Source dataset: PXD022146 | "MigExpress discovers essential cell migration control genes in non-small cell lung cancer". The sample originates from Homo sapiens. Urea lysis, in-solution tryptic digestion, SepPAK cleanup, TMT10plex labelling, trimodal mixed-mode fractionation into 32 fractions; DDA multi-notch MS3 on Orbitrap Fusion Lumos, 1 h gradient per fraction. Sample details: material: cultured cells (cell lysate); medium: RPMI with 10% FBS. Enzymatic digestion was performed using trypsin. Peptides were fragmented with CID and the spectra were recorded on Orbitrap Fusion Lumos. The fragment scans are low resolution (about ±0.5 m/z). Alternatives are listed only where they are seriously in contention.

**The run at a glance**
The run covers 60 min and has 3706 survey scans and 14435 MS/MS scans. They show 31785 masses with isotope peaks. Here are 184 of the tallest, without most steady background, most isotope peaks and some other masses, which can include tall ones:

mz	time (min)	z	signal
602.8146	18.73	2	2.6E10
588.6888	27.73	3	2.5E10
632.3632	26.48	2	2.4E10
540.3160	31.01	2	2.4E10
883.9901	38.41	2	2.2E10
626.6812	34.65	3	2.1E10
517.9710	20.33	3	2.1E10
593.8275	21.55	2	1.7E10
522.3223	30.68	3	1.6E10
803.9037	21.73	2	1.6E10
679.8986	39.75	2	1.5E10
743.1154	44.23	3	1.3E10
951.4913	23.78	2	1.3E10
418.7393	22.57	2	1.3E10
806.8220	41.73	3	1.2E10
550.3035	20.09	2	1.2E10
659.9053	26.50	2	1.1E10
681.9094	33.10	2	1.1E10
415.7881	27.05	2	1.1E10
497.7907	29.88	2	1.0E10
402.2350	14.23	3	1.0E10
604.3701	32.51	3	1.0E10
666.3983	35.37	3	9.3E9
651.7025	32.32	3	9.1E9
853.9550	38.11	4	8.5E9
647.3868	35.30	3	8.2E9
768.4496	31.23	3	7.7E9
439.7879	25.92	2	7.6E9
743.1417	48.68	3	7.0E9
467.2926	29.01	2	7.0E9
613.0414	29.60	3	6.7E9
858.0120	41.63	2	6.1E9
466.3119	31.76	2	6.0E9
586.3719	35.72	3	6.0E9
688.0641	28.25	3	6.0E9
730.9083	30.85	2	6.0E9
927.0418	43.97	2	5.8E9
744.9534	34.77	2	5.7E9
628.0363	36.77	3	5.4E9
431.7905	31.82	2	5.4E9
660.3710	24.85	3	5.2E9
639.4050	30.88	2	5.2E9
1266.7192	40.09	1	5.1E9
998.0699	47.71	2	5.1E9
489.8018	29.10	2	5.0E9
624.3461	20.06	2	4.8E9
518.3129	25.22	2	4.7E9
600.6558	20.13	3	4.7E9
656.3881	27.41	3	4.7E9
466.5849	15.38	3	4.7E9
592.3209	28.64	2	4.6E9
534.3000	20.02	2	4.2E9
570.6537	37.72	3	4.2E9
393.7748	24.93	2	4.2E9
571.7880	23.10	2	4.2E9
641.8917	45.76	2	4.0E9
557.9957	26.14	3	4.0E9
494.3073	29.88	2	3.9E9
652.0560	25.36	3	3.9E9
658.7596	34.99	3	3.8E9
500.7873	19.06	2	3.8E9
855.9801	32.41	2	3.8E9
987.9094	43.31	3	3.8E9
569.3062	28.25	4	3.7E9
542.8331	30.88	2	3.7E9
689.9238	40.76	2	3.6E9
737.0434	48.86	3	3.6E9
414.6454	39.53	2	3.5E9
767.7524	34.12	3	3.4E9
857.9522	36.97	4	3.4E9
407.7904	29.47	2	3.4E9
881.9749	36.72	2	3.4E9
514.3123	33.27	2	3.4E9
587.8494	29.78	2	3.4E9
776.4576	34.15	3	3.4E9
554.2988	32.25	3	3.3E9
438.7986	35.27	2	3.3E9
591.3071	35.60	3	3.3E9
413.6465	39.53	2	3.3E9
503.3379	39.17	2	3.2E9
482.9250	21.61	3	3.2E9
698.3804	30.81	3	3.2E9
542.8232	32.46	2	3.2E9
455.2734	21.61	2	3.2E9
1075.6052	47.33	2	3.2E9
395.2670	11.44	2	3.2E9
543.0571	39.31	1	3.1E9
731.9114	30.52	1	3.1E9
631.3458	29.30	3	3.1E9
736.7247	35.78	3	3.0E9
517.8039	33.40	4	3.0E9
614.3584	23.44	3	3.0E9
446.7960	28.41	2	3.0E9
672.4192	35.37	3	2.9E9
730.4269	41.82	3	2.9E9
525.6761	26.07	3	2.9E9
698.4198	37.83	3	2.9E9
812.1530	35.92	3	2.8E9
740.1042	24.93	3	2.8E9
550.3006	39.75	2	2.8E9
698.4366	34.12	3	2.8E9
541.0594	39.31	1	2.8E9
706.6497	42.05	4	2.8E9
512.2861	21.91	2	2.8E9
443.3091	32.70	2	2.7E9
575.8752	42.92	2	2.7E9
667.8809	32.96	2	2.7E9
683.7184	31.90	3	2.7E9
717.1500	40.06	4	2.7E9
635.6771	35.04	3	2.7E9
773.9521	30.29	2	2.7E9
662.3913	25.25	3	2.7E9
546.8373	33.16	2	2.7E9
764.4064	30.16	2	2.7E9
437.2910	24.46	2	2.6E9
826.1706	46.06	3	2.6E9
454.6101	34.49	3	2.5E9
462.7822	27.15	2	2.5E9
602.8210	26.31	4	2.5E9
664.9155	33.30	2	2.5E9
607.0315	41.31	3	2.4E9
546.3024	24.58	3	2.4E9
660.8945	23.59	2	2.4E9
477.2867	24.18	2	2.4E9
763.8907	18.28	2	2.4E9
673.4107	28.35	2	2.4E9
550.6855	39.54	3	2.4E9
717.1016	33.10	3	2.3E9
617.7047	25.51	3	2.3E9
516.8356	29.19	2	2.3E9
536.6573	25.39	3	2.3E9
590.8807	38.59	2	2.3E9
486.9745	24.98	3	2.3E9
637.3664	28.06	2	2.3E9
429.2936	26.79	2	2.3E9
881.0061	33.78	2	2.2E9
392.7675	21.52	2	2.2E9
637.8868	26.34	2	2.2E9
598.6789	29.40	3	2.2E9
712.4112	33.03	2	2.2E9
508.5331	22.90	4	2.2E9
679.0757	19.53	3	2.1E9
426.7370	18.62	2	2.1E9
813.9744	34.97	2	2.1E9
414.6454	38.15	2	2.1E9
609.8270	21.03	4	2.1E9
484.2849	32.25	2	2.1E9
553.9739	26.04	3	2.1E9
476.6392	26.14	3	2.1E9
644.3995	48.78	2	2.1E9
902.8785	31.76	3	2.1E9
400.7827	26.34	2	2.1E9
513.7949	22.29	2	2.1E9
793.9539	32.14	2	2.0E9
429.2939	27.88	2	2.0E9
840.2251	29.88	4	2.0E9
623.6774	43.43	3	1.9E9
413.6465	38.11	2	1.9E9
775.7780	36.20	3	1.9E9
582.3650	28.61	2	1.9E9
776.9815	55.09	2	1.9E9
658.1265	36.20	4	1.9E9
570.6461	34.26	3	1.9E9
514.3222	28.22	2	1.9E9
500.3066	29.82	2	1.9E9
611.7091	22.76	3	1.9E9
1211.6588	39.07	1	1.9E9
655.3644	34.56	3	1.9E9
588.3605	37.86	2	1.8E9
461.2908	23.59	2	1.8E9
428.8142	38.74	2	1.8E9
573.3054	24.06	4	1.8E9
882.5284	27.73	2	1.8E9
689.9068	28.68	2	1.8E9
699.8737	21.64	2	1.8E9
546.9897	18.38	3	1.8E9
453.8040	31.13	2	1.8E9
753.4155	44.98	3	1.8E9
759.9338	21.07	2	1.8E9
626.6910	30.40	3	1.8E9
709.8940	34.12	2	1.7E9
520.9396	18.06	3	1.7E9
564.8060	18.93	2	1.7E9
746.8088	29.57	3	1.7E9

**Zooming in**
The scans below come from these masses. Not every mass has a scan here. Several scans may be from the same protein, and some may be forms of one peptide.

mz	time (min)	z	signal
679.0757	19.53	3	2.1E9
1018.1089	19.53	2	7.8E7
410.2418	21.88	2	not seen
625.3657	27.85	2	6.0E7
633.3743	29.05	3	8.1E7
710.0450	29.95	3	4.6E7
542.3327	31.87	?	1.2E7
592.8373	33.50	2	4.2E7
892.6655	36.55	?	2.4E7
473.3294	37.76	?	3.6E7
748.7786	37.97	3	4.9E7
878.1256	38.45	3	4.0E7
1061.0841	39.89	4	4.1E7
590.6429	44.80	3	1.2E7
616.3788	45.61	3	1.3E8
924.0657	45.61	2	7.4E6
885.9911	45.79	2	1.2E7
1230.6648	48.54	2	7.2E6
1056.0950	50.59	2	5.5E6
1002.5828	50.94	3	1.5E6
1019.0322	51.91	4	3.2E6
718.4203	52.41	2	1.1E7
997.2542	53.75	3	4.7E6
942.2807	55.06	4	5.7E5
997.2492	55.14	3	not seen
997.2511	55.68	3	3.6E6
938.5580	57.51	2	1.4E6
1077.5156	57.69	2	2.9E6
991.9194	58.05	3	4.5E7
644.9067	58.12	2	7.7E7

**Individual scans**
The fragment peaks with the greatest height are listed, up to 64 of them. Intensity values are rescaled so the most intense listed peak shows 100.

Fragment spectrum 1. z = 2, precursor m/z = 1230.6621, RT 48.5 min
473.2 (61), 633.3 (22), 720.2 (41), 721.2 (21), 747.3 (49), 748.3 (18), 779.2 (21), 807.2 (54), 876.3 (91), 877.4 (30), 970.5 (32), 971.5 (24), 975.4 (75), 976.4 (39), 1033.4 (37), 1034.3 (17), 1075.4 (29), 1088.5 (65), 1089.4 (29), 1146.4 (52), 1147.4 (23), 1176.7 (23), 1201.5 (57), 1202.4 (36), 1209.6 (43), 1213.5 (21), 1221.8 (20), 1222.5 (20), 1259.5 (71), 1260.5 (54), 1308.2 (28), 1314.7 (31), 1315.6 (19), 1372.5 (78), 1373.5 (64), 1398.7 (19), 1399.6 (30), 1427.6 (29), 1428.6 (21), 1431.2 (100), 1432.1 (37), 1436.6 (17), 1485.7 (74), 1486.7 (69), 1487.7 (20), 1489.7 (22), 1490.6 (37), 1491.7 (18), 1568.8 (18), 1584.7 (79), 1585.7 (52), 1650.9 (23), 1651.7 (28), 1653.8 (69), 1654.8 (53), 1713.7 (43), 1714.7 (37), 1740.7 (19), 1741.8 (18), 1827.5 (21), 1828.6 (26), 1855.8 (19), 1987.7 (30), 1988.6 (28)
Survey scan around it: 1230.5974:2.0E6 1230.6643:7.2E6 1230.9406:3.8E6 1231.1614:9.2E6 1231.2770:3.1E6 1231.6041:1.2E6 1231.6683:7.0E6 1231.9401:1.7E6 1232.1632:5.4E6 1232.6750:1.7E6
Fragment assignments: 473.2: y2 +PK(+229.16), 633.3: y3 +C(+57.02), 747.3: y4 +N, 876.3: y5 +E, 975.4: y6 +V, 1088.5: y7 +L, 1201.5: y8 +L, 1314.7: y9 +L, 1427.6: y10 +L, 1653.8: y12 +PE, 720.2: b5, 807.2: b6 +S, 1033.4: b8 +PE, 1146.4: b9 +L, 1259.5: b10 +L, 1372.5: b11 +L, 1485.7: b12 +L, 1584.7: b13 +V, 1713.7: b14 +E, 779.2: a6, 1221.8: precursor-H2O 2+, 1222.5: precursor-NH3 2+, 721.2: b5 isotope, 748.3: y4 isotope, 877.4: y5 isotope, 976.4: y6 isotope, 1034.3: b8 isotope, 1089.4: y7 isotope, 1147.4: b9 isotope, 1202.4: y8 isotope, 1260.5: b10 isotope, 1315.6: y9 isotope, 1373.5: b11 isotope, 1428.6: y10 isotope, 1486.7: b12 isotope, 1585.7: b13 isotope, 1654.8: y12 isotope, 1714.7: b14 isotope
Putative peptide: (+229.16)-GMGMNSPELLLLVENC(+57.02)PK(+229.16) - confident

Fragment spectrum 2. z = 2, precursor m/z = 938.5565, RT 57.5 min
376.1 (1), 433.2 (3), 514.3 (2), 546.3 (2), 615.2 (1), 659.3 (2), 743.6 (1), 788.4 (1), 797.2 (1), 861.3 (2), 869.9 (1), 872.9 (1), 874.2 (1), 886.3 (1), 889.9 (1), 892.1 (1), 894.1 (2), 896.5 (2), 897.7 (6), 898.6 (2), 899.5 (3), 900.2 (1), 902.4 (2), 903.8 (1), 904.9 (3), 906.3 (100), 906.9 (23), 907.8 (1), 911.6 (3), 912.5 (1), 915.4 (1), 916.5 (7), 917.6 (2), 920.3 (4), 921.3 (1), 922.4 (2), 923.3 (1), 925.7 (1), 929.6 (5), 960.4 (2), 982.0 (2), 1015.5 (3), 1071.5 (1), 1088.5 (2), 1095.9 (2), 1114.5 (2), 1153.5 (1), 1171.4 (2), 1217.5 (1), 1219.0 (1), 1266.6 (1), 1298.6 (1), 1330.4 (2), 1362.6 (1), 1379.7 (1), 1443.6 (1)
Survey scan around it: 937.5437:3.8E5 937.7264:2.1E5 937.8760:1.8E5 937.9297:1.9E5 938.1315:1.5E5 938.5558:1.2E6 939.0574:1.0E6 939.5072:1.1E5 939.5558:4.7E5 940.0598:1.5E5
Fragment assignments: 433.2: y2 +GK(+229.16), 916.5: y6, 1015.5: y7 +V, 960.4: b7, 899.5: y6-NH3, 929.6: precursor-H2O 2+, 917.6: y6 isotope
Putative peptide: (+229.16)-NGLTM(+15.99)VVQELLGK(+229.16) - probable

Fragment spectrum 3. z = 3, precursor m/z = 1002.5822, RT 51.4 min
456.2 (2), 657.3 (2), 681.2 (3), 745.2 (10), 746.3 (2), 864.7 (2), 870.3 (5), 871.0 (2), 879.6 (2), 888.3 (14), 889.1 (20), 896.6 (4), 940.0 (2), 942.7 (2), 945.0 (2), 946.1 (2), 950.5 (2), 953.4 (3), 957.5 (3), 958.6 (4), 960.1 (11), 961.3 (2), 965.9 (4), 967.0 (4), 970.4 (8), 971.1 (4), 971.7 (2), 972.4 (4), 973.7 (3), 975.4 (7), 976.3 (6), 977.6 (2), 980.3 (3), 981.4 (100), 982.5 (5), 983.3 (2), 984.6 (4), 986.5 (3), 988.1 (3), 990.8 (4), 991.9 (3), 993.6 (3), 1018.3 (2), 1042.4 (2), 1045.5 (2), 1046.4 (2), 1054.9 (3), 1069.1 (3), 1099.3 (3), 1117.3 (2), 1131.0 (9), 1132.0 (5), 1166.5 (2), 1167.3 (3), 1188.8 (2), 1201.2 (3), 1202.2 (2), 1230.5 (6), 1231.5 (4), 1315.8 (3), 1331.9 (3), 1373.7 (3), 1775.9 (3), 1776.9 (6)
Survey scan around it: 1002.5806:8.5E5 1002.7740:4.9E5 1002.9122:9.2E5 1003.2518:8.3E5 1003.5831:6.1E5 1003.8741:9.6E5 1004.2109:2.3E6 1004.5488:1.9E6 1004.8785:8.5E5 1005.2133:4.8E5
Fragment assignments: 975.4: y4, 1775.9: y11, 888.3: y11 2+, 945.0: y12 2+ +I, 1131.0: y16 2+, 1166.5: y17 2+ +A, 456.2: b2 +(+229.16)-IL, 745.2: b5 +M(+15.99)AA, 1117.3: b9, 1230.5: b10 +I, 1315.8: b20 2+, 957.5: y4-H2O, 746.3: b5 isotope, 1231.5: b10 isotope
Putative peptide: (+229.16)-ILM(+15.99)AAPGM(+15.99)AIPPFIMNTLEK(+229.16)K(+229.16) - confident

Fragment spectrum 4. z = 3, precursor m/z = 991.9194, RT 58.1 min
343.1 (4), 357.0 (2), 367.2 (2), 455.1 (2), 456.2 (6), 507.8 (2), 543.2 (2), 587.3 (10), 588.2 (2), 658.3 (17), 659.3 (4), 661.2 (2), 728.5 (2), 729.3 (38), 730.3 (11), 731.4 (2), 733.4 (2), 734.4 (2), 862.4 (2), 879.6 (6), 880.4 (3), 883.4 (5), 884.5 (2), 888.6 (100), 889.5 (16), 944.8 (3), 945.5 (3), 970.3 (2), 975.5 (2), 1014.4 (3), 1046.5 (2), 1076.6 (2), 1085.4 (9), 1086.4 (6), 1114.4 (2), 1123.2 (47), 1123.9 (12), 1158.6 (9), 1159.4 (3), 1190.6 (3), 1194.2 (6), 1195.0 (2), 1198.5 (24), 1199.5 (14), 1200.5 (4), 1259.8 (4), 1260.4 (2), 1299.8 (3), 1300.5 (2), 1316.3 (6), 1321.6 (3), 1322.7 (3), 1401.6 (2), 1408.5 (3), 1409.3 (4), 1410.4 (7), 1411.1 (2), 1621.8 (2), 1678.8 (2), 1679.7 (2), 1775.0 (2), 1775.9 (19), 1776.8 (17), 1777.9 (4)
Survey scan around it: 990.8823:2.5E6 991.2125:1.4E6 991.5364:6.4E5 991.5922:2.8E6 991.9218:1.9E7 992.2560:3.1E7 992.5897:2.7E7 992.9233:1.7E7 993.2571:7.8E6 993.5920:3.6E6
Against scan 3, this peptide measures about 31.99 Da lighter. Shared peaks include scan 3's b2, y4, y11, y11 2+ and y12 2+. Shifted by that mass, divided by the ion's charge: scan 3's b9 to 1085.4, b10 to 1198.5, b20 2+ to 1299.8.
Fragment assignments: 733.4: y2 +K(+229.16)K(+229.16), 862.4: y3 +E, 975.5: y4 +L, 1076.6: y5 +T, 1190.6: y6 +N, 1321.6: y7 +M, 1678.8: y10 +PFI, 1775.9: y11 +P, 888.6: y11 2+, 944.8: y12 2+ +I, 1123.2: y16 2+, 1158.6: y17 2+ +A, 1194.2: y18 2+ +A, 1259.8: y19 2+ +M, 1316.3: y20 2+ +L, 343.1: b1 +(+229.16)-I, 456.2: b2 +L, 587.3: b3 +M, 658.3: b4 +A, 729.3: b5 +A, 883.4: b7 +PG, 1014.4: b8 +M, 1085.4: b9 +A, 1198.5: b10 +I, 1299.8: b20 2+, 588.2: b3 isotope, 659.3: b4 isotope, 730.3: b5 isotope, 884.5: b7 isotope, 1086.4: b9 isotope, 1199.5: b10 isotope, 1322.7: y7 isotope, 1679.7: y10 isotope, 1776.8: y11 isotope
Putative peptide: (+229.16)-ILMAAPGMAIPPFIMNTLEK(+229.16)K(+229.16) - confident

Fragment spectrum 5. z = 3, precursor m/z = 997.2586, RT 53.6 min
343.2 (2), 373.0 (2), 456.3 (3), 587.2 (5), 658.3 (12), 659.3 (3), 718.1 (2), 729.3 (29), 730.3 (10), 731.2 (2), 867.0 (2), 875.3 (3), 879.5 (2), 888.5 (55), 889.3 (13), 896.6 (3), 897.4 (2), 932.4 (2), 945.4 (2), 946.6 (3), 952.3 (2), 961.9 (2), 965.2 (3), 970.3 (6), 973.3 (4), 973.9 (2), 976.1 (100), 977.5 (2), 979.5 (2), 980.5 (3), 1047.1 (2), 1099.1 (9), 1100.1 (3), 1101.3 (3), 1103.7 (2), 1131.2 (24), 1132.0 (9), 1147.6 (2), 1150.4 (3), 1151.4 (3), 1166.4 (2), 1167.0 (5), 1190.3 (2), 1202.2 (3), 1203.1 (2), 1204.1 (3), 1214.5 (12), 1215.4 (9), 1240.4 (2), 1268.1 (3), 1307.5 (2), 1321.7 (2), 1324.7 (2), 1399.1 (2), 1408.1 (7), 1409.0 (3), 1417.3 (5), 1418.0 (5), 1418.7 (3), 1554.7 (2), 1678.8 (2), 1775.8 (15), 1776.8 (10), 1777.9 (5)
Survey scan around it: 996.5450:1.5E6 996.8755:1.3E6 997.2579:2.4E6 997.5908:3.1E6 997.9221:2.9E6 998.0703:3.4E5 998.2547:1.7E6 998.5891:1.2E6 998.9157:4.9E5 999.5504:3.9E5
Relative to scan 3, this peptide measures about 15.97 Da lighter. Recurring here: scan 3's b2, y11, y11 2+, y16 2+ and y17 2+. Moved by the same mass, divided by the ion's charge: that scan's b5 to 729.3, b10 to 1214.5, b20 2+ to 1307.5.
Fragment assignments: 1321.7: y7, 1678.8: y10 +PFI, 1775.8: y11 +P, 888.5: y11 2+, 980.5: y13 2+ +AI, 1131.2: y16 2+ +PGM(+15.99), 1166.4: y17 2+ +A, 1202.2: y18 2+ +A, 343.2: b1 +(+229.16)-I, 456.3: b2 +L, 587.2: b3 +M, 658.3: b4 +A, 729.3: b5 +A, 1214.5: b10, 1307.5: b20 2+, 879.5: y11-H2O 2+, 659.3: b4 isotope, 730.3: b5 isotope, 1215.4: b10 isotope, 1776.8: y11 isotope
Putative peptide: (+229.16)-ILMAAPGM(+15.99)AIPPFIMNTLEK(+229.16)K(+229.16) - probable

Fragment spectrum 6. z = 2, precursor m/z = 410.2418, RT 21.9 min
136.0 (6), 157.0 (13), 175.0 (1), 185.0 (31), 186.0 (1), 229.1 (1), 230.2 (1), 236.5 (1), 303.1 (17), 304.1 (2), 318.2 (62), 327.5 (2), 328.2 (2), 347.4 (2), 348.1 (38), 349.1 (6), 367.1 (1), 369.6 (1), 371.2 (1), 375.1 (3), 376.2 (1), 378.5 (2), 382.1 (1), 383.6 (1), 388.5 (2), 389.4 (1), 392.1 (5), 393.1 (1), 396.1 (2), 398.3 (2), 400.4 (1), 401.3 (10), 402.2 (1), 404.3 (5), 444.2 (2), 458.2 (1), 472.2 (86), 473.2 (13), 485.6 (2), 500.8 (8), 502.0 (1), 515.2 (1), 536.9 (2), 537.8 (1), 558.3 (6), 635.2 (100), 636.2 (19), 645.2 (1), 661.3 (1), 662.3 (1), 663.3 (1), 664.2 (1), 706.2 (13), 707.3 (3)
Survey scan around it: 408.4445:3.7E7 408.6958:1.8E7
Fragment assignments: 375.1: y3 +ISR, 558.3: b5, 157.0: y1-H2O, 401.3: precursor-H2O 2+
Putative peptide: (+42.01)-LAAFISR - unlikely

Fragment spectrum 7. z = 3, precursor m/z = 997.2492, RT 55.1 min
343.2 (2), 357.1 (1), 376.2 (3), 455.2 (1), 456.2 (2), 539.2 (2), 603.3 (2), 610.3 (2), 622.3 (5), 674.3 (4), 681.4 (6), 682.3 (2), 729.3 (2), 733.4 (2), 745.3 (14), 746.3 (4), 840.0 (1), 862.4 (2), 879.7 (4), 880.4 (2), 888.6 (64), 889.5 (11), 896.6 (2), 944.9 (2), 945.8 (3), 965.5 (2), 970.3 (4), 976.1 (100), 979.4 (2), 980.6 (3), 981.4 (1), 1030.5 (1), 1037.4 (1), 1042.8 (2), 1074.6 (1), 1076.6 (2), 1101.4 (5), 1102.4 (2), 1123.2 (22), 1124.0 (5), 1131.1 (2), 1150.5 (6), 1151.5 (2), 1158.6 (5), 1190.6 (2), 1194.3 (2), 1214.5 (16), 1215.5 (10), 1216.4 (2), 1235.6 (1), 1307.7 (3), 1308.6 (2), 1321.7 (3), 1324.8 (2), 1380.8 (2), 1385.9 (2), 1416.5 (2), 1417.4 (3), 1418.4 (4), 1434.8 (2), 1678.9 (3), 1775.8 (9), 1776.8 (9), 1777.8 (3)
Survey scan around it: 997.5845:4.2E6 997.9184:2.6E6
The same precursor as scan 5, but 2 min later. A modification may sit on another residue here, which would move the fragments between the two sites. Recurring here: scan 5's b2, b10, b20 2+, y7, y10, y11, y11 2+ and y13 2+.
Fragment assignments: 376.2: y1 +K(+229.16), 733.4: y2 +K(+229.16), 862.4: y3 +E, 1076.6: y5 +TL, 1190.6: y6 +N, 1321.7: y7 +M, 1678.9: y10 +PFI, 1775.8: y11 +P, 888.6: y11 2+, 944.9: y12 2+ +I, 980.6: y13 2+ +A, 1123.2: y16 2+ +PGM, 1158.6: y17 2+ +A, 456.2: b2 +(+229.16)-IL, 674.3: b4 +M(+15.99)A, 745.3: b5 +A, 1030.5: b8 +PGM, 1101.4: b9 +A, 1214.5: b10 +I, 1307.7: b20 2+, 746.3: b5 isotope, 1102.4: b9 isotope, 1215.5: b10 isotope, 1776.8: y11 isotope
Putative peptide: (+229.16)-ILM(+15.99)AAPGMAIPPFIMNTLEK(+229.16)K(+229.16) - confident

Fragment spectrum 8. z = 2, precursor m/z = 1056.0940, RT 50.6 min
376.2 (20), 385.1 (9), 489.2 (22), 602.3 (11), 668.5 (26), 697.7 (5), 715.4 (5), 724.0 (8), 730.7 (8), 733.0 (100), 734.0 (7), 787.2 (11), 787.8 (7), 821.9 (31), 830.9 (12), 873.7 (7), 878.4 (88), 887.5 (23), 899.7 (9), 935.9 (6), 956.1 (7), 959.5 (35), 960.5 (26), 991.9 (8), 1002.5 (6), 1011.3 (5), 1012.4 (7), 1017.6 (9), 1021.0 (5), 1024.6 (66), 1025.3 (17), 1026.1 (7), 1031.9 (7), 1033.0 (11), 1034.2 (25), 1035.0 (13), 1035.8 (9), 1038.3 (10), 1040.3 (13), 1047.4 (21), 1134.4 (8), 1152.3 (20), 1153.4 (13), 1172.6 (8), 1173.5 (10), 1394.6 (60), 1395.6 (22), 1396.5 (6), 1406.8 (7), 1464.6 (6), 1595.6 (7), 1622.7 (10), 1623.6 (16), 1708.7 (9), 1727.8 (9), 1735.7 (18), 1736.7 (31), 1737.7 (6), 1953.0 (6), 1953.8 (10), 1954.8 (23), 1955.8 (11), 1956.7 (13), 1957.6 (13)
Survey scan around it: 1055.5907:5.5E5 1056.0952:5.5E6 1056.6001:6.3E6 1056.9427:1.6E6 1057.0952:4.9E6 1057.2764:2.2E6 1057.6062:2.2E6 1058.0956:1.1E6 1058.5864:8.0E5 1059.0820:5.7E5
Fragment assignments: 376.2: y1 +K(+229.16), 489.2: y2 +L, 602.3: y3 +I, 715.4: y4 +L, 1134.4: y8, 1464.6: y11 +QDS, 733.0: y11 2+, 1622.7: b13, 1735.7: b14 +L, 724.0: y11-H2O 2+, 959.5: b7-H2O, 960.5: b7-H2O isotope
Putative peptide: (+229.16)-STQTQDSSFQGLILK(+229.16) - likely; else (+229.16)-LSDFNDITNM(+15.99)LLLK(+229.16) - unlikely
Different peptides fit this precursor.

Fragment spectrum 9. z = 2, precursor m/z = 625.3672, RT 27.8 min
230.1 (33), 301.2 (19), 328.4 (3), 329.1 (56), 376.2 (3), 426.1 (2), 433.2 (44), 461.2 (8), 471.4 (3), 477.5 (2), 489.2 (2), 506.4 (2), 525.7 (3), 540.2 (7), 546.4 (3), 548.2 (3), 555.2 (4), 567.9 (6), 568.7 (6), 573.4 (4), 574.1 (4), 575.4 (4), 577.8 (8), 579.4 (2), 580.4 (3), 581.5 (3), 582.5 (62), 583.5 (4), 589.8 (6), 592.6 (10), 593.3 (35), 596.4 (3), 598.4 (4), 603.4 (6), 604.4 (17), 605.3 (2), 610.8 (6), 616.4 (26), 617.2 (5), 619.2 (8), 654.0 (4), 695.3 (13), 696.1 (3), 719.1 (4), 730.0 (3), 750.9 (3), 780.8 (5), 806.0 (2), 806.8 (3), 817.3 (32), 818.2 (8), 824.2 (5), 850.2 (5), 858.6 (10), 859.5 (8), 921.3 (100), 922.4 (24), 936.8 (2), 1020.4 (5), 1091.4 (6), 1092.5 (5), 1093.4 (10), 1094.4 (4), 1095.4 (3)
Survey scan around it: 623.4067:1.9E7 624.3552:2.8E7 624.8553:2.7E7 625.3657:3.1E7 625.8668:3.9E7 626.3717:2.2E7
Fragment assignments: 376.2: y1 +K(+229.16), 433.2: y2 +G, 548.2: y3 +D, 695.3: y4 +F, 921.3: y6 +PE, 461.2: y6 2+, 329.1: b1 +(+229.16)-V, 426.1: b2 +P, 555.2: b3 +E, 817.3: b5 +FD, 301.2: a1, 616.4: precursor-H2O 2+, 696.1: y4 isotope, 818.2: b5 isotope, 922.4: y6 isotope
Putative peptide: (+229.16)-VPEFDGK(+229.16) - likely

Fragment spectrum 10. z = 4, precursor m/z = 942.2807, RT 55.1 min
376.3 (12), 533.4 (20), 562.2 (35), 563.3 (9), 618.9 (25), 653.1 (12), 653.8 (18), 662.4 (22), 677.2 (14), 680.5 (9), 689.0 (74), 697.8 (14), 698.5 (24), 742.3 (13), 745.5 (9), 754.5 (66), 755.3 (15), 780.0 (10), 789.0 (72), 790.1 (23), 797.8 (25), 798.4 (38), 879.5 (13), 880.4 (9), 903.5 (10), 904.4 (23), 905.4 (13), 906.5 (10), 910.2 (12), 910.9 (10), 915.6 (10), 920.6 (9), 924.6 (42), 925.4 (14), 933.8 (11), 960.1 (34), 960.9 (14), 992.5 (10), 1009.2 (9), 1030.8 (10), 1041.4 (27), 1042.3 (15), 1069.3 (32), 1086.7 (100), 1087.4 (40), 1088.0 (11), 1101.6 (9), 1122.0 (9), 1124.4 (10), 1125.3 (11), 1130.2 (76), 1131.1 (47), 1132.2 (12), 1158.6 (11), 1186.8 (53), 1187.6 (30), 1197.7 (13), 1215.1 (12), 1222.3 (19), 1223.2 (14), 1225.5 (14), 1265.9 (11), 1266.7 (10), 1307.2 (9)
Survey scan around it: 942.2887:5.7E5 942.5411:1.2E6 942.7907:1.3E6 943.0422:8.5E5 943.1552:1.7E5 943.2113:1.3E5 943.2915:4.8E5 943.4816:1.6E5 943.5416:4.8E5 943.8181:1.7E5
Fragment assignments: 376.3: y1 +K(+229.16), 562.2: y3 +SV, 677.2: y4 +D, 904.4: y6 +NI, 1041.4: y7 +H, 1225.5: y9 +AL, 924.6: y15 2+, 1086.7: y18 2+ +PLN, 1130.2: y19 2+ +S, 1186.8: y20 2+ +L, 1222.3: y21 2+ +A, 1265.9: y22 2+ +S, 742.3: b5, 879.5: b6 +H, 533.4: b8 2+ +GE, 618.9: b10 2+ +GN, 662.4: b11 2+ +S, 697.8: b12 2+ +A, 754.5: b13 2+ +L, 797.8: b14 2+ +S, 960.1: b17 2+ +PLN, 1101.6: b20 2+ +PGE, 563.3: y3 isotope, 880.4: b6 isotope, 905.4: y6 isotope, 1042.3: y7 isotope
Putative peptide: (+229.16)-LLGTQHGEGNSALSPLNPGELLIALHNIDSVK(+229.16) - confident

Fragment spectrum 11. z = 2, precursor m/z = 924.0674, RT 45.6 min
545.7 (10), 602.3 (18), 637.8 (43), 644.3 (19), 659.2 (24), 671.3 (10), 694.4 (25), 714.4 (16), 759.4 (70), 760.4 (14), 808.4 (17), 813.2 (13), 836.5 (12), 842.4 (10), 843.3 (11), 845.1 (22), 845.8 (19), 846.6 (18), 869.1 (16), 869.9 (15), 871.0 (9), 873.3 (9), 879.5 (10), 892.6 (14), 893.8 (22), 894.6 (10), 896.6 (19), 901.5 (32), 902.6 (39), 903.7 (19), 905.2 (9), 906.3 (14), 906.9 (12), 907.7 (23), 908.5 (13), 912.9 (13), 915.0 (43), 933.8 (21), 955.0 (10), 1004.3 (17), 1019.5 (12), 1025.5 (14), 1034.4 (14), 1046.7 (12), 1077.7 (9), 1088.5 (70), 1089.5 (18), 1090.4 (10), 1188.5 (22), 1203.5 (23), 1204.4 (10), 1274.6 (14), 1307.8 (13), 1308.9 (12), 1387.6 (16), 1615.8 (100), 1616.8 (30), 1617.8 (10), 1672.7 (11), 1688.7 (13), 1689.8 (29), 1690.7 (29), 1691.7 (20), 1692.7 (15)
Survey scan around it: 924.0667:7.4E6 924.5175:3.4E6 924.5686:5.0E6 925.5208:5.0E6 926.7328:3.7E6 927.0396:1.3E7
Fragment assignments: 1088.5: y10, 1203.5: y11 +D, 759.4: b3 +(+229.16)-GK(+229.16)D, 906.3: b4 +F, 1019.5: b5 +L, 1274.6: b8 +ALA, 637.8: b8 2+, 1387.6: b9 +L, 694.4: b9 2+, 1615.8: b11 +LD, 1672.7: b12 +G, 602.3: y11 2+ or b7 2+, 644.3: b2 or y6, 915.0: precursor-H2O 2+, 760.4: b3 isotope, 1089.5: y10 isotope, 1204.4: y11 isotope, 1616.8: b11 isotope
Putative peptide: (+229.16)-GK(+229.16)DFLALALLDGR - confident

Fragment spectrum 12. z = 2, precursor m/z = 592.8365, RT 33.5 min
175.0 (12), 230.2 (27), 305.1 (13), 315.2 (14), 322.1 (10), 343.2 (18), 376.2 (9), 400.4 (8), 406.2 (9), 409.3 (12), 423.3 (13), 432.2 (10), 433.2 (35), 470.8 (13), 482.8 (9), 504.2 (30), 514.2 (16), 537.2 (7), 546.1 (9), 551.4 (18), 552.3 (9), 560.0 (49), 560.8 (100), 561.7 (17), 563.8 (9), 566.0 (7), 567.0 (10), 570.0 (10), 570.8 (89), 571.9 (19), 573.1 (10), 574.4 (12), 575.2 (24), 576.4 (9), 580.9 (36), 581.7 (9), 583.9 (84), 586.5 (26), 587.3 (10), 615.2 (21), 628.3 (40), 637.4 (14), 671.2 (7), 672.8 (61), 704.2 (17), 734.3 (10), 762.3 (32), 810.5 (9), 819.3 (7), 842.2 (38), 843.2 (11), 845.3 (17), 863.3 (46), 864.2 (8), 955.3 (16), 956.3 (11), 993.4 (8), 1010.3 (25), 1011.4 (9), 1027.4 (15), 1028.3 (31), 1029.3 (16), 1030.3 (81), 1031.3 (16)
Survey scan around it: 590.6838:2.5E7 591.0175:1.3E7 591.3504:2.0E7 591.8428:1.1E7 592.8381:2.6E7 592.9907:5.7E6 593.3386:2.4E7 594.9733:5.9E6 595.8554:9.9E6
Fragment assignments: 175.0: y1 +R, 322.1: y2 +F, 570.0: y4 +FT, 671.2: y5 +T, 842.2: y7 +GN, 343.2: b1 +(+229.16)-L, 514.2: b3 +GN, 615.2: b4 +T, 762.3: b5 +F, 863.3: b6 +T, 1010.3: b7 +F, 845.3: b6-H2O, 993.4: b7-NH3, 315.2: a1, 734.3: a5, 583.9: precursor-H2O 2+, 843.2: y7 isotope, 864.2: b6 isotope, 1011.4: b7 isotope
Putative peptide: (+229.16)-LGNTFTFR - confident

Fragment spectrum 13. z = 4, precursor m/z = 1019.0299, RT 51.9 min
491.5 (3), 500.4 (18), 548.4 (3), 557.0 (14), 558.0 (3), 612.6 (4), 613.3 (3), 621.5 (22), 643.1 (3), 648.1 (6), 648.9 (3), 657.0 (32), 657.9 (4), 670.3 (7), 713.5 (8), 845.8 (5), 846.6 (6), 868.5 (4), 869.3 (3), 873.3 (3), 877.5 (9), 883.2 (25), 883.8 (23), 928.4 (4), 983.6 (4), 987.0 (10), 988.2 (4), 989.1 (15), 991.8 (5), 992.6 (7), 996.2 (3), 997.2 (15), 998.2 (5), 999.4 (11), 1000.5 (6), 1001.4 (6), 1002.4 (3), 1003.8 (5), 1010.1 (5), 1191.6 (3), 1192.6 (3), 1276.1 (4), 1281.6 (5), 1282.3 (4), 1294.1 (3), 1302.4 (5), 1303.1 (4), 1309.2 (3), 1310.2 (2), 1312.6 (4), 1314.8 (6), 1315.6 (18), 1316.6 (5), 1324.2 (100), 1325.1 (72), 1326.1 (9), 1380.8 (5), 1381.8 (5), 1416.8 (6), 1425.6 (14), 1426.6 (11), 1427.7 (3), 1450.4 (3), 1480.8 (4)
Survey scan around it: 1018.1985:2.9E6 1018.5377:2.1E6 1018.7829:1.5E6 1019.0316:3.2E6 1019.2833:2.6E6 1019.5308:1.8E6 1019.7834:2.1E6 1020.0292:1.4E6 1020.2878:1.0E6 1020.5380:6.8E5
Fragment assignments: nothing assigned
Putative peptide: not identified

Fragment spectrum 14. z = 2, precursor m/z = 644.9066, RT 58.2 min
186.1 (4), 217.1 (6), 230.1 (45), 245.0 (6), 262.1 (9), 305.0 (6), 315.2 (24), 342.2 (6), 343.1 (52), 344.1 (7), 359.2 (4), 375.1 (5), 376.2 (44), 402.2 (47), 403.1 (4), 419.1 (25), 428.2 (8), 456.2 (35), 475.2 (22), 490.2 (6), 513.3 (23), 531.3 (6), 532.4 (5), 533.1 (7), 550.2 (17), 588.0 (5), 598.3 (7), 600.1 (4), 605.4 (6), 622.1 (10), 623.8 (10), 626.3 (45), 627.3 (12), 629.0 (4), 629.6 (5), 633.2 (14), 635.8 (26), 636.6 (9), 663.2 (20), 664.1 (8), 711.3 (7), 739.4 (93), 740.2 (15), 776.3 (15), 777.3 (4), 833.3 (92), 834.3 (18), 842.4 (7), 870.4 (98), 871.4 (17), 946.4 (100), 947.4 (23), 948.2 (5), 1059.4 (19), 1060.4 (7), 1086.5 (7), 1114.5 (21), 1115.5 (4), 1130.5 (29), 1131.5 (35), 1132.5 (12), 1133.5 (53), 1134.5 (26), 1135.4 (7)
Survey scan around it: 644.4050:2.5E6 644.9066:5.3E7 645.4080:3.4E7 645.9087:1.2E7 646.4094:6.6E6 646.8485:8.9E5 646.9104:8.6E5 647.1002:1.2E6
Fragment assignments: 419.1: y3 +PFR, 550.2: y4 +M, 663.2: y5 +L, 776.3: y6 +L, 833.3: y7 +G, 946.4: y8 +L, 343.1: b1 +(+229.16)-L, 456.2: b2 +L, 513.3: b3 +G, 626.3: b4 +L, 739.4: b5 +L, 870.4: b6 +M, 1114.5: b8 +PF, 305.0: y2-NH3, 533.1: y4-NH3, 315.2: a1, 428.2: a2, 598.3: a4, 711.3: a5, 842.4: a6, 1086.5: a8, 635.8: precursor-H2O 2+, 627.3: b4 isotope, 664.1: y5 isotope, 740.2: b5 isotope, 777.3: y6 isotope, 834.3: y7 isotope, 871.4: b6 isotope, 947.4: y8 isotope, 1115.5: b8 isotope
Putative peptide: (+229.16)-LLGLLMPFR - confident

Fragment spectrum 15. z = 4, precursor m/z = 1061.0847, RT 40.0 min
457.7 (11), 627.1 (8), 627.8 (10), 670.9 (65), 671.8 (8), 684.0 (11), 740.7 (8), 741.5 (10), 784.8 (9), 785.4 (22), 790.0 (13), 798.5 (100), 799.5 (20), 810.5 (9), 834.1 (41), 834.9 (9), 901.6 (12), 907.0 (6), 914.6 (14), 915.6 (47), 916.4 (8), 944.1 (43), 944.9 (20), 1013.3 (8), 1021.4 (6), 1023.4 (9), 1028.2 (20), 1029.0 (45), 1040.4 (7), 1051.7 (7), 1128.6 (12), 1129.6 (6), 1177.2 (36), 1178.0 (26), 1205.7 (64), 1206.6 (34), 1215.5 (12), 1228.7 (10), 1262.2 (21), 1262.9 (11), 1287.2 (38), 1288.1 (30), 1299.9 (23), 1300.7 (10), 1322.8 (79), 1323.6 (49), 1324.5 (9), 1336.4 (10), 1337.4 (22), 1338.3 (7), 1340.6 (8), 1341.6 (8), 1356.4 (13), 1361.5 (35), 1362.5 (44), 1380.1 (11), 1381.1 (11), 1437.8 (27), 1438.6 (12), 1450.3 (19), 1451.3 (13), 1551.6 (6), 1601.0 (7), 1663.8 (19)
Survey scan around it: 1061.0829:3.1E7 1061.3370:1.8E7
Fragment assignments: 907.0: y17 2+, 1551.6: y29 2+, 914.6: b4, 627.8: b7 2+ +PQN, 684.0: b8 2+ +L, 798.5: b10 2+ +ND, 834.1: b11 2+ +A, 915.6: b12 2+ +Y, 944.1: b13 2+ +G, 1215.5: b18 2+, 1336.4: b20 2+ +LE, 1450.3: b22 2+ +ID, 1262.9: b19-H2O 2+ or y33 3+
Putative peptide: (+229.16)-LITK(+229.16)PQNLNDAYGPPSNFLEIDVSNP(+15.99)QTVGVGRGR - unlikely

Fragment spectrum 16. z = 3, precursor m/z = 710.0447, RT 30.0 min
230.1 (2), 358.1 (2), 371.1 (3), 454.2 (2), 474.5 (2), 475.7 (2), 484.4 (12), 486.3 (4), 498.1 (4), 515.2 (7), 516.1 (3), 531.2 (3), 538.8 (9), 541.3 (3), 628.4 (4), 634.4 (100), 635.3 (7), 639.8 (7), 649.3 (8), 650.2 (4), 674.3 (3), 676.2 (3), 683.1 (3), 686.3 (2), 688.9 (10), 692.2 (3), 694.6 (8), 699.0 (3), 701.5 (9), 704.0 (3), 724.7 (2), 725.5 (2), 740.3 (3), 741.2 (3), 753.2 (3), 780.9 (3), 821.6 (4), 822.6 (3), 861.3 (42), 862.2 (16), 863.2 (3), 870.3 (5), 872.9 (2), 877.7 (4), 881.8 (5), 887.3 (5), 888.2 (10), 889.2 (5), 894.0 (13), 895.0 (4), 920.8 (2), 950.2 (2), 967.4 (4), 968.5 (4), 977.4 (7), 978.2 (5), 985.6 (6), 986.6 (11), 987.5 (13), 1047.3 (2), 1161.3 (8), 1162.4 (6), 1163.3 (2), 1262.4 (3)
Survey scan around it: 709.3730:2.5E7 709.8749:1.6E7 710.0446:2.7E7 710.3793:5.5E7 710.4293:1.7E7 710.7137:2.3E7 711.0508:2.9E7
Fragment assignments: 515.2: y4, 628.4: y5 +L, 371.1: y6 2+ +I, 967.4: y8 +PE, 484.4: y8 2+, 541.3: y9 2+ +N, 634.4: y10 2+ +W, 740.3: y12 2+ +PD, 358.1: b1 +(+229.16)-Q, 486.3: b2 +Q, 649.3: b3 +Y, 861.3: b5 +PD, 1047.3: b6 +W, 1161.3: b7 +N, 694.6: b9 2+ +PE, 977.4: b14 2+, 498.1: y4-NH3, 516.1: y4 isotope, 650.2: b3 isotope, 862.2: b5 isotope, 1162.4: b7 isotope
Putative peptide: (+229.16)-QQYPDWNPEILPSRR - confident

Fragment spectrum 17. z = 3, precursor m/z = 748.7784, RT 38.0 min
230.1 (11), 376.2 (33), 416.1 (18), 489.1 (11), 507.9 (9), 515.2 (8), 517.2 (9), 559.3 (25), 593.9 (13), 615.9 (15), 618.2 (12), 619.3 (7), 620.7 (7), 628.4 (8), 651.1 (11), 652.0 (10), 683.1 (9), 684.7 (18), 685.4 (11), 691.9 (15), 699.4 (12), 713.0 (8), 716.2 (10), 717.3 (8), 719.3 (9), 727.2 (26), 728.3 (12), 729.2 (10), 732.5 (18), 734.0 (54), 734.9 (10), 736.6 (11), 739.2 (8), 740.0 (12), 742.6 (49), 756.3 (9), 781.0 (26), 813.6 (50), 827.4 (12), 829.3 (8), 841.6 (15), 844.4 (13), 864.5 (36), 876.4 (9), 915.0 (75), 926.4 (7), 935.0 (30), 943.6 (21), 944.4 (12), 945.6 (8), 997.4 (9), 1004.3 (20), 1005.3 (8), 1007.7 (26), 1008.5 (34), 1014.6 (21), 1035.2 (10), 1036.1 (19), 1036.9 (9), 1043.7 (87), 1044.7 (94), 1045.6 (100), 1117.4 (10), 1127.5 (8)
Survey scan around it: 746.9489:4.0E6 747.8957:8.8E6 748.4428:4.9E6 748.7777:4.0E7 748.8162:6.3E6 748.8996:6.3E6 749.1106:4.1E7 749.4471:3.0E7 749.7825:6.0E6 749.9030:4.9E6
Fragment assignments: 376.2: y1 +K(+229.16), 844.4: y5, 943.6: y6 +V, 1014.6: y7 +A, 507.9: y7 2+, 620.7: y9 2+ +LL, 685.4: y10 2+ +Q, 813.6: y12 2+ +EE, 864.5: y13 2+ +T, 915.0: y14 2+ +T, 416.1: b1 +(+229.16)-W, 517.2: b2 +T, 618.2: b3 +T, 876.4: b5 +EE, 1004.3: b6 +Q, 1117.4: b7 +L, 559.3: b7 2+, 615.9: b8 2+ +L, 935.0: b14 2+, 515.2: y2-NH3, 628.4: y3-NH3, 699.4: y4-NH3, 691.9: b10-H2O 2+, 489.1: a2, 719.3: a4, 742.6: precursor-H2O 3+, 1005.3: b6 isotope
Putative peptide: (+229.16)-WTTEEQLLAVQAIRK(+229.16) - confident

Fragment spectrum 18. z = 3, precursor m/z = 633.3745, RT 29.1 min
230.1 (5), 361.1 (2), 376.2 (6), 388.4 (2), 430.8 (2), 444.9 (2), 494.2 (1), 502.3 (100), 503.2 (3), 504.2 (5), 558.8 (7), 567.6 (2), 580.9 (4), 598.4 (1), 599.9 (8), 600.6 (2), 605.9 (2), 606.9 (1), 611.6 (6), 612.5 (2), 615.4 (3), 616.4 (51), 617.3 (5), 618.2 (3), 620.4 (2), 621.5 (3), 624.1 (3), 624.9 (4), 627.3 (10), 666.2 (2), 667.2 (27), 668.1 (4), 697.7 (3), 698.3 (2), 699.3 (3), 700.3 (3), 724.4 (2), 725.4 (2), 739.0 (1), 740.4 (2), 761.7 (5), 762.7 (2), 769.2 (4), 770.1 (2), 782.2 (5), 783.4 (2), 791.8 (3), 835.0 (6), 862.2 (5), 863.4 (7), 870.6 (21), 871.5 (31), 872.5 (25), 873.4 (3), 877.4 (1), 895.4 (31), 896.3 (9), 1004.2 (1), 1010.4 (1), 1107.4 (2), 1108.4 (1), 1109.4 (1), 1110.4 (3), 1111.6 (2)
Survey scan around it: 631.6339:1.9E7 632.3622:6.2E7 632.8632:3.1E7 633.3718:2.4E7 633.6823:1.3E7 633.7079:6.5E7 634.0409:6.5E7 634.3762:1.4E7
Fragment assignments: 376.2: y1 +K(+229.16), 504.2: y2 +Q, 667.2: y3 +Y, 782.2: y4 +D, 895.4: y5 +I, 1010.4: y6 +D, 361.1: b1 +(+229.16)-M, 502.3: b5 2+, 558.8: b6 2+ +I, 616.4: b7 2+ +D, 697.7: b8 2+ +Y, 761.7: b9 2+ +Q, 627.3: precursor-H2O 3+, 668.1: y3 isotope, 783.4: y4 isotope, 896.3: y5 isotope
Putative peptide: (+229.16)-MGK(+229.16)IDIDYQK(+229.16) - confident

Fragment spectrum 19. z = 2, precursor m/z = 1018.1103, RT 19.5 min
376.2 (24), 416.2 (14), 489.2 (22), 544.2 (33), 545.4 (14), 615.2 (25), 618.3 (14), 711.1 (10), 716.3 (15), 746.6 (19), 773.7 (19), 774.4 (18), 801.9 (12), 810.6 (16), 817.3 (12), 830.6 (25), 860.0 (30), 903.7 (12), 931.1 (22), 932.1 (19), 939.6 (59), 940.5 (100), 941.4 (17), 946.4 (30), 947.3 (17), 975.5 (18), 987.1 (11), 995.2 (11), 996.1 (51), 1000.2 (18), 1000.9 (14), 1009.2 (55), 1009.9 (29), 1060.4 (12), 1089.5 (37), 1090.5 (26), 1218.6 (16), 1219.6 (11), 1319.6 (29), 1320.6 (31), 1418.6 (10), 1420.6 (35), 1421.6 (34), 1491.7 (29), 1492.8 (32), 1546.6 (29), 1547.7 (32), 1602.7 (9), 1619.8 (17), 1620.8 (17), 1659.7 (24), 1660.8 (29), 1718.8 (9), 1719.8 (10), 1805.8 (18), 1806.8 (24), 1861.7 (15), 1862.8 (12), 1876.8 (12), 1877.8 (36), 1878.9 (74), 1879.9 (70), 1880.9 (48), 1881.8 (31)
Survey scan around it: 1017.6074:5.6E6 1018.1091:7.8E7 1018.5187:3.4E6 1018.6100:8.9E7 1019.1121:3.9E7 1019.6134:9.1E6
Fragment assignments: 376.2: y1 +K(+229.16), 489.2: y2 +L, 618.3: y3 +E, 975.5: y4 +K(+229.16), 1089.5: y5 +N, 1218.6: y6 +E, 1319.6: y7 +T, 1420.6: y8 +T, 711.1: y8 2+, 1491.7: y9 +A, 746.6: y9 2+, 1619.8: y10 +Q, 810.6: y10 2+, 1718.8: y11 +V, 860.0: y11 2+, 416.2: b2 +(+229.16)-SV, 544.2: b3 +Q, 615.2: b4 +A, 716.3: b5 +T, 817.3: b6 +T, 946.4: b7 +E, 1060.4: b8 +N, 1546.6: b10 +K(+229.16)E, 1659.7: b11 +L, 1602.7: y10-NH3, 1009.2: precursor-H2O 2+, 545.4: b3 isotope, 947.3: b7 isotope, 1090.5: y5 isotope, 1219.6: y6 isotope, 1421.6: y8 isotope, 1492.8: y9 isotope, 1547.7: b10 isotope, 1620.8: y10 isotope, 1660.8: b11 isotope, 1719.8: y11 isotope
Putative peptide: (+229.16)-SVQATTENK(+229.16)ELK(+229.16) - confident

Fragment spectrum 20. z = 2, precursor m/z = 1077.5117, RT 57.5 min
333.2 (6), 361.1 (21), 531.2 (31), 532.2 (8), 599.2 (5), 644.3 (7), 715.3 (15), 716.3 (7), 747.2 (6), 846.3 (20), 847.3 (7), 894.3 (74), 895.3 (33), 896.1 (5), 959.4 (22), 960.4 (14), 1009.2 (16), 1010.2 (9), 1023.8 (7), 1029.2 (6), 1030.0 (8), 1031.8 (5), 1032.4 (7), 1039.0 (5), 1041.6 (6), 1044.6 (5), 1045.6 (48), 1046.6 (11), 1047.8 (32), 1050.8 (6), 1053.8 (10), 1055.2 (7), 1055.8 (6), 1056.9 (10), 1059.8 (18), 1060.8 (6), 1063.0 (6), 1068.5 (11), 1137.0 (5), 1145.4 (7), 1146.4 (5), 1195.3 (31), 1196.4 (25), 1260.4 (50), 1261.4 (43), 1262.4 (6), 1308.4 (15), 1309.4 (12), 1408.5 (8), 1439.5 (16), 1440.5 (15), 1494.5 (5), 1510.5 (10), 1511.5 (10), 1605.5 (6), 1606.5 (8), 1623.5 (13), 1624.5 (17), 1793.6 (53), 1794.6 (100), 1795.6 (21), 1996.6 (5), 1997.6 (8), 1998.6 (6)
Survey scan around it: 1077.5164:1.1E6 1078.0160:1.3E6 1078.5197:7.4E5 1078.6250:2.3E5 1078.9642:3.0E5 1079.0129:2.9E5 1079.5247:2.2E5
Fragment assignments: 531.2: y4, 747.2: y6 +SE, 894.3: y7 +F, 1009.2: y8 +D, 1195.3: y9 +W, 1308.4: y10 +I, 1439.5: y11 +M, 1510.5: y12 +A, 1793.6: y14 +PW, 361.1: b1 +(+229.16)-M, 644.3: b3 +PW, 715.3: b4 +A, 846.3: b5 +M, 959.4: b6 +I, 1145.4: b7 +W, 1260.4: b8 +D, 1494.5: b10 +FS, 1623.5: b11 +E, 1605.5: b11-H2O, 333.2: a1, 1068.5: precursor-H2O 2+, 532.2: y4 isotope, 716.3: b4 isotope, 847.3: b5 isotope, 895.3: y7 isotope, 960.4: b6 isotope, 1010.2: y8 isotope, 1146.4: b7 isotope, 1196.4: y9 isotope, 1261.4: b8 isotope, 1309.4: y10 isotope, 1440.5: y11 isotope, 1511.5: y12 isotope
Putative peptide: (+229.16)-MPWAMIWDFSEPVC(+57.02)R - confident

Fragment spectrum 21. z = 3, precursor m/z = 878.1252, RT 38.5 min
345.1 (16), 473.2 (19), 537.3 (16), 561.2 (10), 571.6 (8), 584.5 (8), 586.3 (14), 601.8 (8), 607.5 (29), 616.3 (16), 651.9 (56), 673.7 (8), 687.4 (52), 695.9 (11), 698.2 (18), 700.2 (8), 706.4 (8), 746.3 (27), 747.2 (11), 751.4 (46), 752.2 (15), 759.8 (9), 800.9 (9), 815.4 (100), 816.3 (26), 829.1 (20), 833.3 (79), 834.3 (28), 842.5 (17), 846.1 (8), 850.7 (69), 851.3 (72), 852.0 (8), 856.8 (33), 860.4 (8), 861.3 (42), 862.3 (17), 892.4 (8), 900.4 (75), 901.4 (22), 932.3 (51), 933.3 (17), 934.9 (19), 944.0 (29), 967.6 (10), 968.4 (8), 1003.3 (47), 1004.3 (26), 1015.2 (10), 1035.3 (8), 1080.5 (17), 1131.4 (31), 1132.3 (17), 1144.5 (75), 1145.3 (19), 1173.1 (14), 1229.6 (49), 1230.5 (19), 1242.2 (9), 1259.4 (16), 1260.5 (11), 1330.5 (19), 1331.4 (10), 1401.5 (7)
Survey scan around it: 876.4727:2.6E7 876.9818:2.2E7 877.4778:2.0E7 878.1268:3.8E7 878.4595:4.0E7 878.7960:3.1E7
Fragment assignments: 345.1: y3 +GLR, 473.2: y4 +Q, 586.3: y5 +L, 746.3: y6 +C(+57.02), 833.3: y7 +S, 932.3: y8 +V, 1003.3: y9 +A, 1131.4: y10 +Q, 1259.4: y11 +Q, 1330.5: y12 +A, 1401.5: y13 +A, 561.2: b3 +(+229.16)-AFL, 698.2: b4 +H, 861.3: b5 +Y, 537.3: b7 2+ +PD, 616.3: b9 2+ +SA, 651.9: b10 2+ +A, 687.4: b11 2+ +A, 751.4: b12 2+ +Q, 815.4: b13 2+ +Q, 851.3: b14 2+ +A, 900.4: b15 2+ +V, 944.0: b16 2+ +S, 1080.5: b18 2+ +C(+57.02)L, 1144.5: b19 2+ +Q, 1173.1: b20 2+ +G, 1229.6: b21 2+ +L, 934.9: b16-H2O 2+, 747.2: y6 isotope, 834.3: y7 isotope, 862.3: b5 isotope, 933.3: y8 isotope, 1004.3: y9 isotope, 1132.3: y10 isotope, 1260.5: y11 isotope, 1331.4: y12 isotope
Putative peptide: (+229.16)-AFLHYPDSAAAQQAVSC(+57.02)LQGLR - confident

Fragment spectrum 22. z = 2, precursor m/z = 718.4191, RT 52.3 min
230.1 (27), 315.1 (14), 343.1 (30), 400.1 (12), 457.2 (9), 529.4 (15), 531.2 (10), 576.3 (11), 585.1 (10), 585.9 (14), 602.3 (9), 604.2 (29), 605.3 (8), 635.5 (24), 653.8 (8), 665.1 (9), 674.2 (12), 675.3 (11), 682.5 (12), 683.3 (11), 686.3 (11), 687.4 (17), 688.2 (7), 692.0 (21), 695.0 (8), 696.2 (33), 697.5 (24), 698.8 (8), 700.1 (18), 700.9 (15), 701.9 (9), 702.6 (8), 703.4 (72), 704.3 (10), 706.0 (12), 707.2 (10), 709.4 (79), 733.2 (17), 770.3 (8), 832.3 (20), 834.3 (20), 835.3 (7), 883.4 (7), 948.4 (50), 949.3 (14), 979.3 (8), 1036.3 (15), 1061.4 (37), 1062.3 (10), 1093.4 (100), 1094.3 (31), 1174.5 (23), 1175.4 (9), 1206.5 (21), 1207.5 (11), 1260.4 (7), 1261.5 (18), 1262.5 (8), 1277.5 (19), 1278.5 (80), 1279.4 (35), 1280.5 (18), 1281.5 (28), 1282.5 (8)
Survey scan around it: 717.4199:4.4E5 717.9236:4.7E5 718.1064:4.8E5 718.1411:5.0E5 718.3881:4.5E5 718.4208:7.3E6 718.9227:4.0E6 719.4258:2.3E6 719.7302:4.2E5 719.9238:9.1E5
Fragment assignments: 602.3: y5, 733.2: y6 +M, 832.3: y7 +V, 979.3: y8 +F, 1036.3: y9 +G, 1093.4: y10 +G, 343.1: b1 +(+229.16)-L, 400.1: b2 +G, 457.2: b3 +G, 604.2: b4 +F, 703.4: b5 +V, 834.3: b6 +M, 948.4: b7 +N, 1061.4: b8 +I, 1174.5: b9 +L, 1261.5: b10 +S, 585.1: y5-NH3, 315.1: a1, 576.3: a4, 709.4: precursor-H2O 2+, 605.3: b4 isotope, 704.3: b5 isotope, 835.3: b6 isotope, 949.3: b7 isotope, 1062.3: b8 isotope, 1094.3: y10 isotope, 1175.4: b9 isotope, 1262.5: b10 isotope
Putative peptide: (+229.16)-LGGFVMNILSR - confident

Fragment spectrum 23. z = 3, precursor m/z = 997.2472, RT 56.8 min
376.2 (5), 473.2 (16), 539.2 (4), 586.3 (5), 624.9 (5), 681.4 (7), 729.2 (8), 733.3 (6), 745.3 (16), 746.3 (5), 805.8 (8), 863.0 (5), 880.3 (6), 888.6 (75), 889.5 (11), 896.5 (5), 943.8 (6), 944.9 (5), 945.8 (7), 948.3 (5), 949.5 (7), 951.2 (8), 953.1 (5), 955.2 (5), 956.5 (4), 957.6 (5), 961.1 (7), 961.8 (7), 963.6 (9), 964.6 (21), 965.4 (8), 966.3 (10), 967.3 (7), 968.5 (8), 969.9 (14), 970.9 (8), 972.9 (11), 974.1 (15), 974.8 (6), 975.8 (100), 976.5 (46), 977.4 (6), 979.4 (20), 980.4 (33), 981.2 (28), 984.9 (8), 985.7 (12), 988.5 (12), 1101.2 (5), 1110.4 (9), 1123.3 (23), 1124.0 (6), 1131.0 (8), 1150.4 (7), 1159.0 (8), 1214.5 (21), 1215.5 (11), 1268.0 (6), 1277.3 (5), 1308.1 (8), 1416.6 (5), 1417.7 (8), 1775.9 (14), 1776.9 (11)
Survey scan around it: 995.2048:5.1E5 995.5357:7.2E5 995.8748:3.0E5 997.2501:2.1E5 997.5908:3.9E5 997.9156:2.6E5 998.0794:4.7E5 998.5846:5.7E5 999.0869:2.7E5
The same precursor as scan 7, but 2 min later. The peaks in common include that scan's b5, b10, y1, y2, y11, y11 2+, y13 2+ and y16 2+.
Fragment assignments: 376.2: y1 +K(+229.16), 733.3: y2 +K(+229.16), 975.8: y4 +LE, 1775.9: y11, 888.6: y11 2+, 980.4: y13 2+ +AI, 1123.3: y16 2+ +PGM, 745.3: b5, 1214.5: b10, 1416.6: y8-H2O, 1417.7: y8-NH3, 746.3: b5 isotope, 1215.5: b10 isotope, 1776.9: y11 isotope
Putative peptide: (+229.16)-ILM(+15.99)AAPGMAIPPFIMNTLEK(+229.16)K(+229.16) - probable; else (+229.16)-ILMAAPGM(+15.99)AIPPFIMNTLEK(+229.16)K(+229.16) - unlikely
Too few site-determining ions to place the modification firmly.

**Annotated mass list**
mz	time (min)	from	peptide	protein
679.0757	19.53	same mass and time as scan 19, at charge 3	(+229.16)-SVQATTENK(+229.16)ELK(+229.16)	ECH1
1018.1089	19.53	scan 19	(+229.16)-SVQATTENK(+229.16)ELK(+229.16)	ECH1
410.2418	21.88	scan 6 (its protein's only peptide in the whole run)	(+42.01)-LAAFISR (only a guess)	PDHA2, if the peptide is right (rests on one peptide)
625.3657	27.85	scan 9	(+229.16)-VPEFDGK(+229.16) (uncertain)	PDP1, if the peptide is right
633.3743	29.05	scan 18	(+229.16)-MGK(+229.16)IDIDYQK(+229.16)	SF3B2
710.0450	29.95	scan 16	(+229.16)-QQYPDWNPEILPSRR	ZNF638
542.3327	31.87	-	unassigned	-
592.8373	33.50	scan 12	(+229.16)-LGNTFTFR	KIF1A
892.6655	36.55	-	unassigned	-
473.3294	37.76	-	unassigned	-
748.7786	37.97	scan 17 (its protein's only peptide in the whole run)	(+229.16)-WTTEEQLLAVQAIRK(+229.16)	RCOR1 (rests on one peptide)
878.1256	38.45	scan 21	(+229.16)-AFLHYPDSAAAQQAVSC(+57.02)LQGLR	MTHFSD (or a close relative)
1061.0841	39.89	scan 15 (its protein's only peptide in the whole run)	(+229.16)-LITK(+229.16)PQNLNDAYGPPSNFLEIDVSNP(+15.99)QTVGVGRGR (only a guess)	SNX3, if the peptide is right (rests on one peptide)
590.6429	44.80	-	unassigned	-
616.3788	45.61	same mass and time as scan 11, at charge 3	(+229.16)-GK(+229.16)DFLALALLDGR	AGRN
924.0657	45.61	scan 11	(+229.16)-GK(+229.16)DFLALALLDGR	AGRN
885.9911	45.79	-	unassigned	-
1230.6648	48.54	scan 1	(+229.16)-GMGMNSPELLLLVENC(+57.02)PK(+229.16)	SYMPK
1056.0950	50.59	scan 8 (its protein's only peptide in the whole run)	(+229.16)-STQTQDSSFQGLILK(+229.16) (uncertain)	ZNF354A, if the peptide is right (rests on one peptide)
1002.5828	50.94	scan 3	(+229.16)-ILM(+15.99)AAPGM(+15.99)AIPPFIMNTLEK(+229.16)K(+229.16)	SFXN1
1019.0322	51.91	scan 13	unassigned	-
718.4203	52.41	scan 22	(+229.16)-LGGFVMNILSR	SYMPK
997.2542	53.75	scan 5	(+229.16)-ILMAAPGM(+15.99)AIPPFIMNTLEK(+229.16)K(+229.16)	SFXN1
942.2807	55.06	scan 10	(+229.16)-LLGTQHGEGNSALSPLNPGELLIALHNIDSVK(+229.16)	SYMPK
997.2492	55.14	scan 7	(+229.16)-ILM(+15.99)AAPGMAIPPFIMNTLEK(+229.16)K(+229.16)	SFXN1
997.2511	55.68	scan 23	(+229.16)-ILM(+15.99)AAPGMAIPPFIMNTLEK(+229.16)K(+229.16) (site uncertain)	SFXN1
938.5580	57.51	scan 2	(+229.16)-NGLTM(+15.99)VVQELLGK(+229.16)	ANKRD28
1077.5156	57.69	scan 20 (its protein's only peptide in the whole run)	(+229.16)-MPWAMIWDFSEPVC(+57.02)R	IRF2BPL (rests on one peptide)
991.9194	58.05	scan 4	(+229.16)-ILMAAPGMAIPPFIMNTLEK(+229.16)K(+229.16)	SFXN1
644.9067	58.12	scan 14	(+229.16)-LLGLLMPFR	PDP1

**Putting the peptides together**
- Scans 1, 10 and 22: 3 peptides of Symplekin (SYMPK, Q92797). These scans cover residues 833-850, 925-956 and 1012-1022 of its 1274 residues.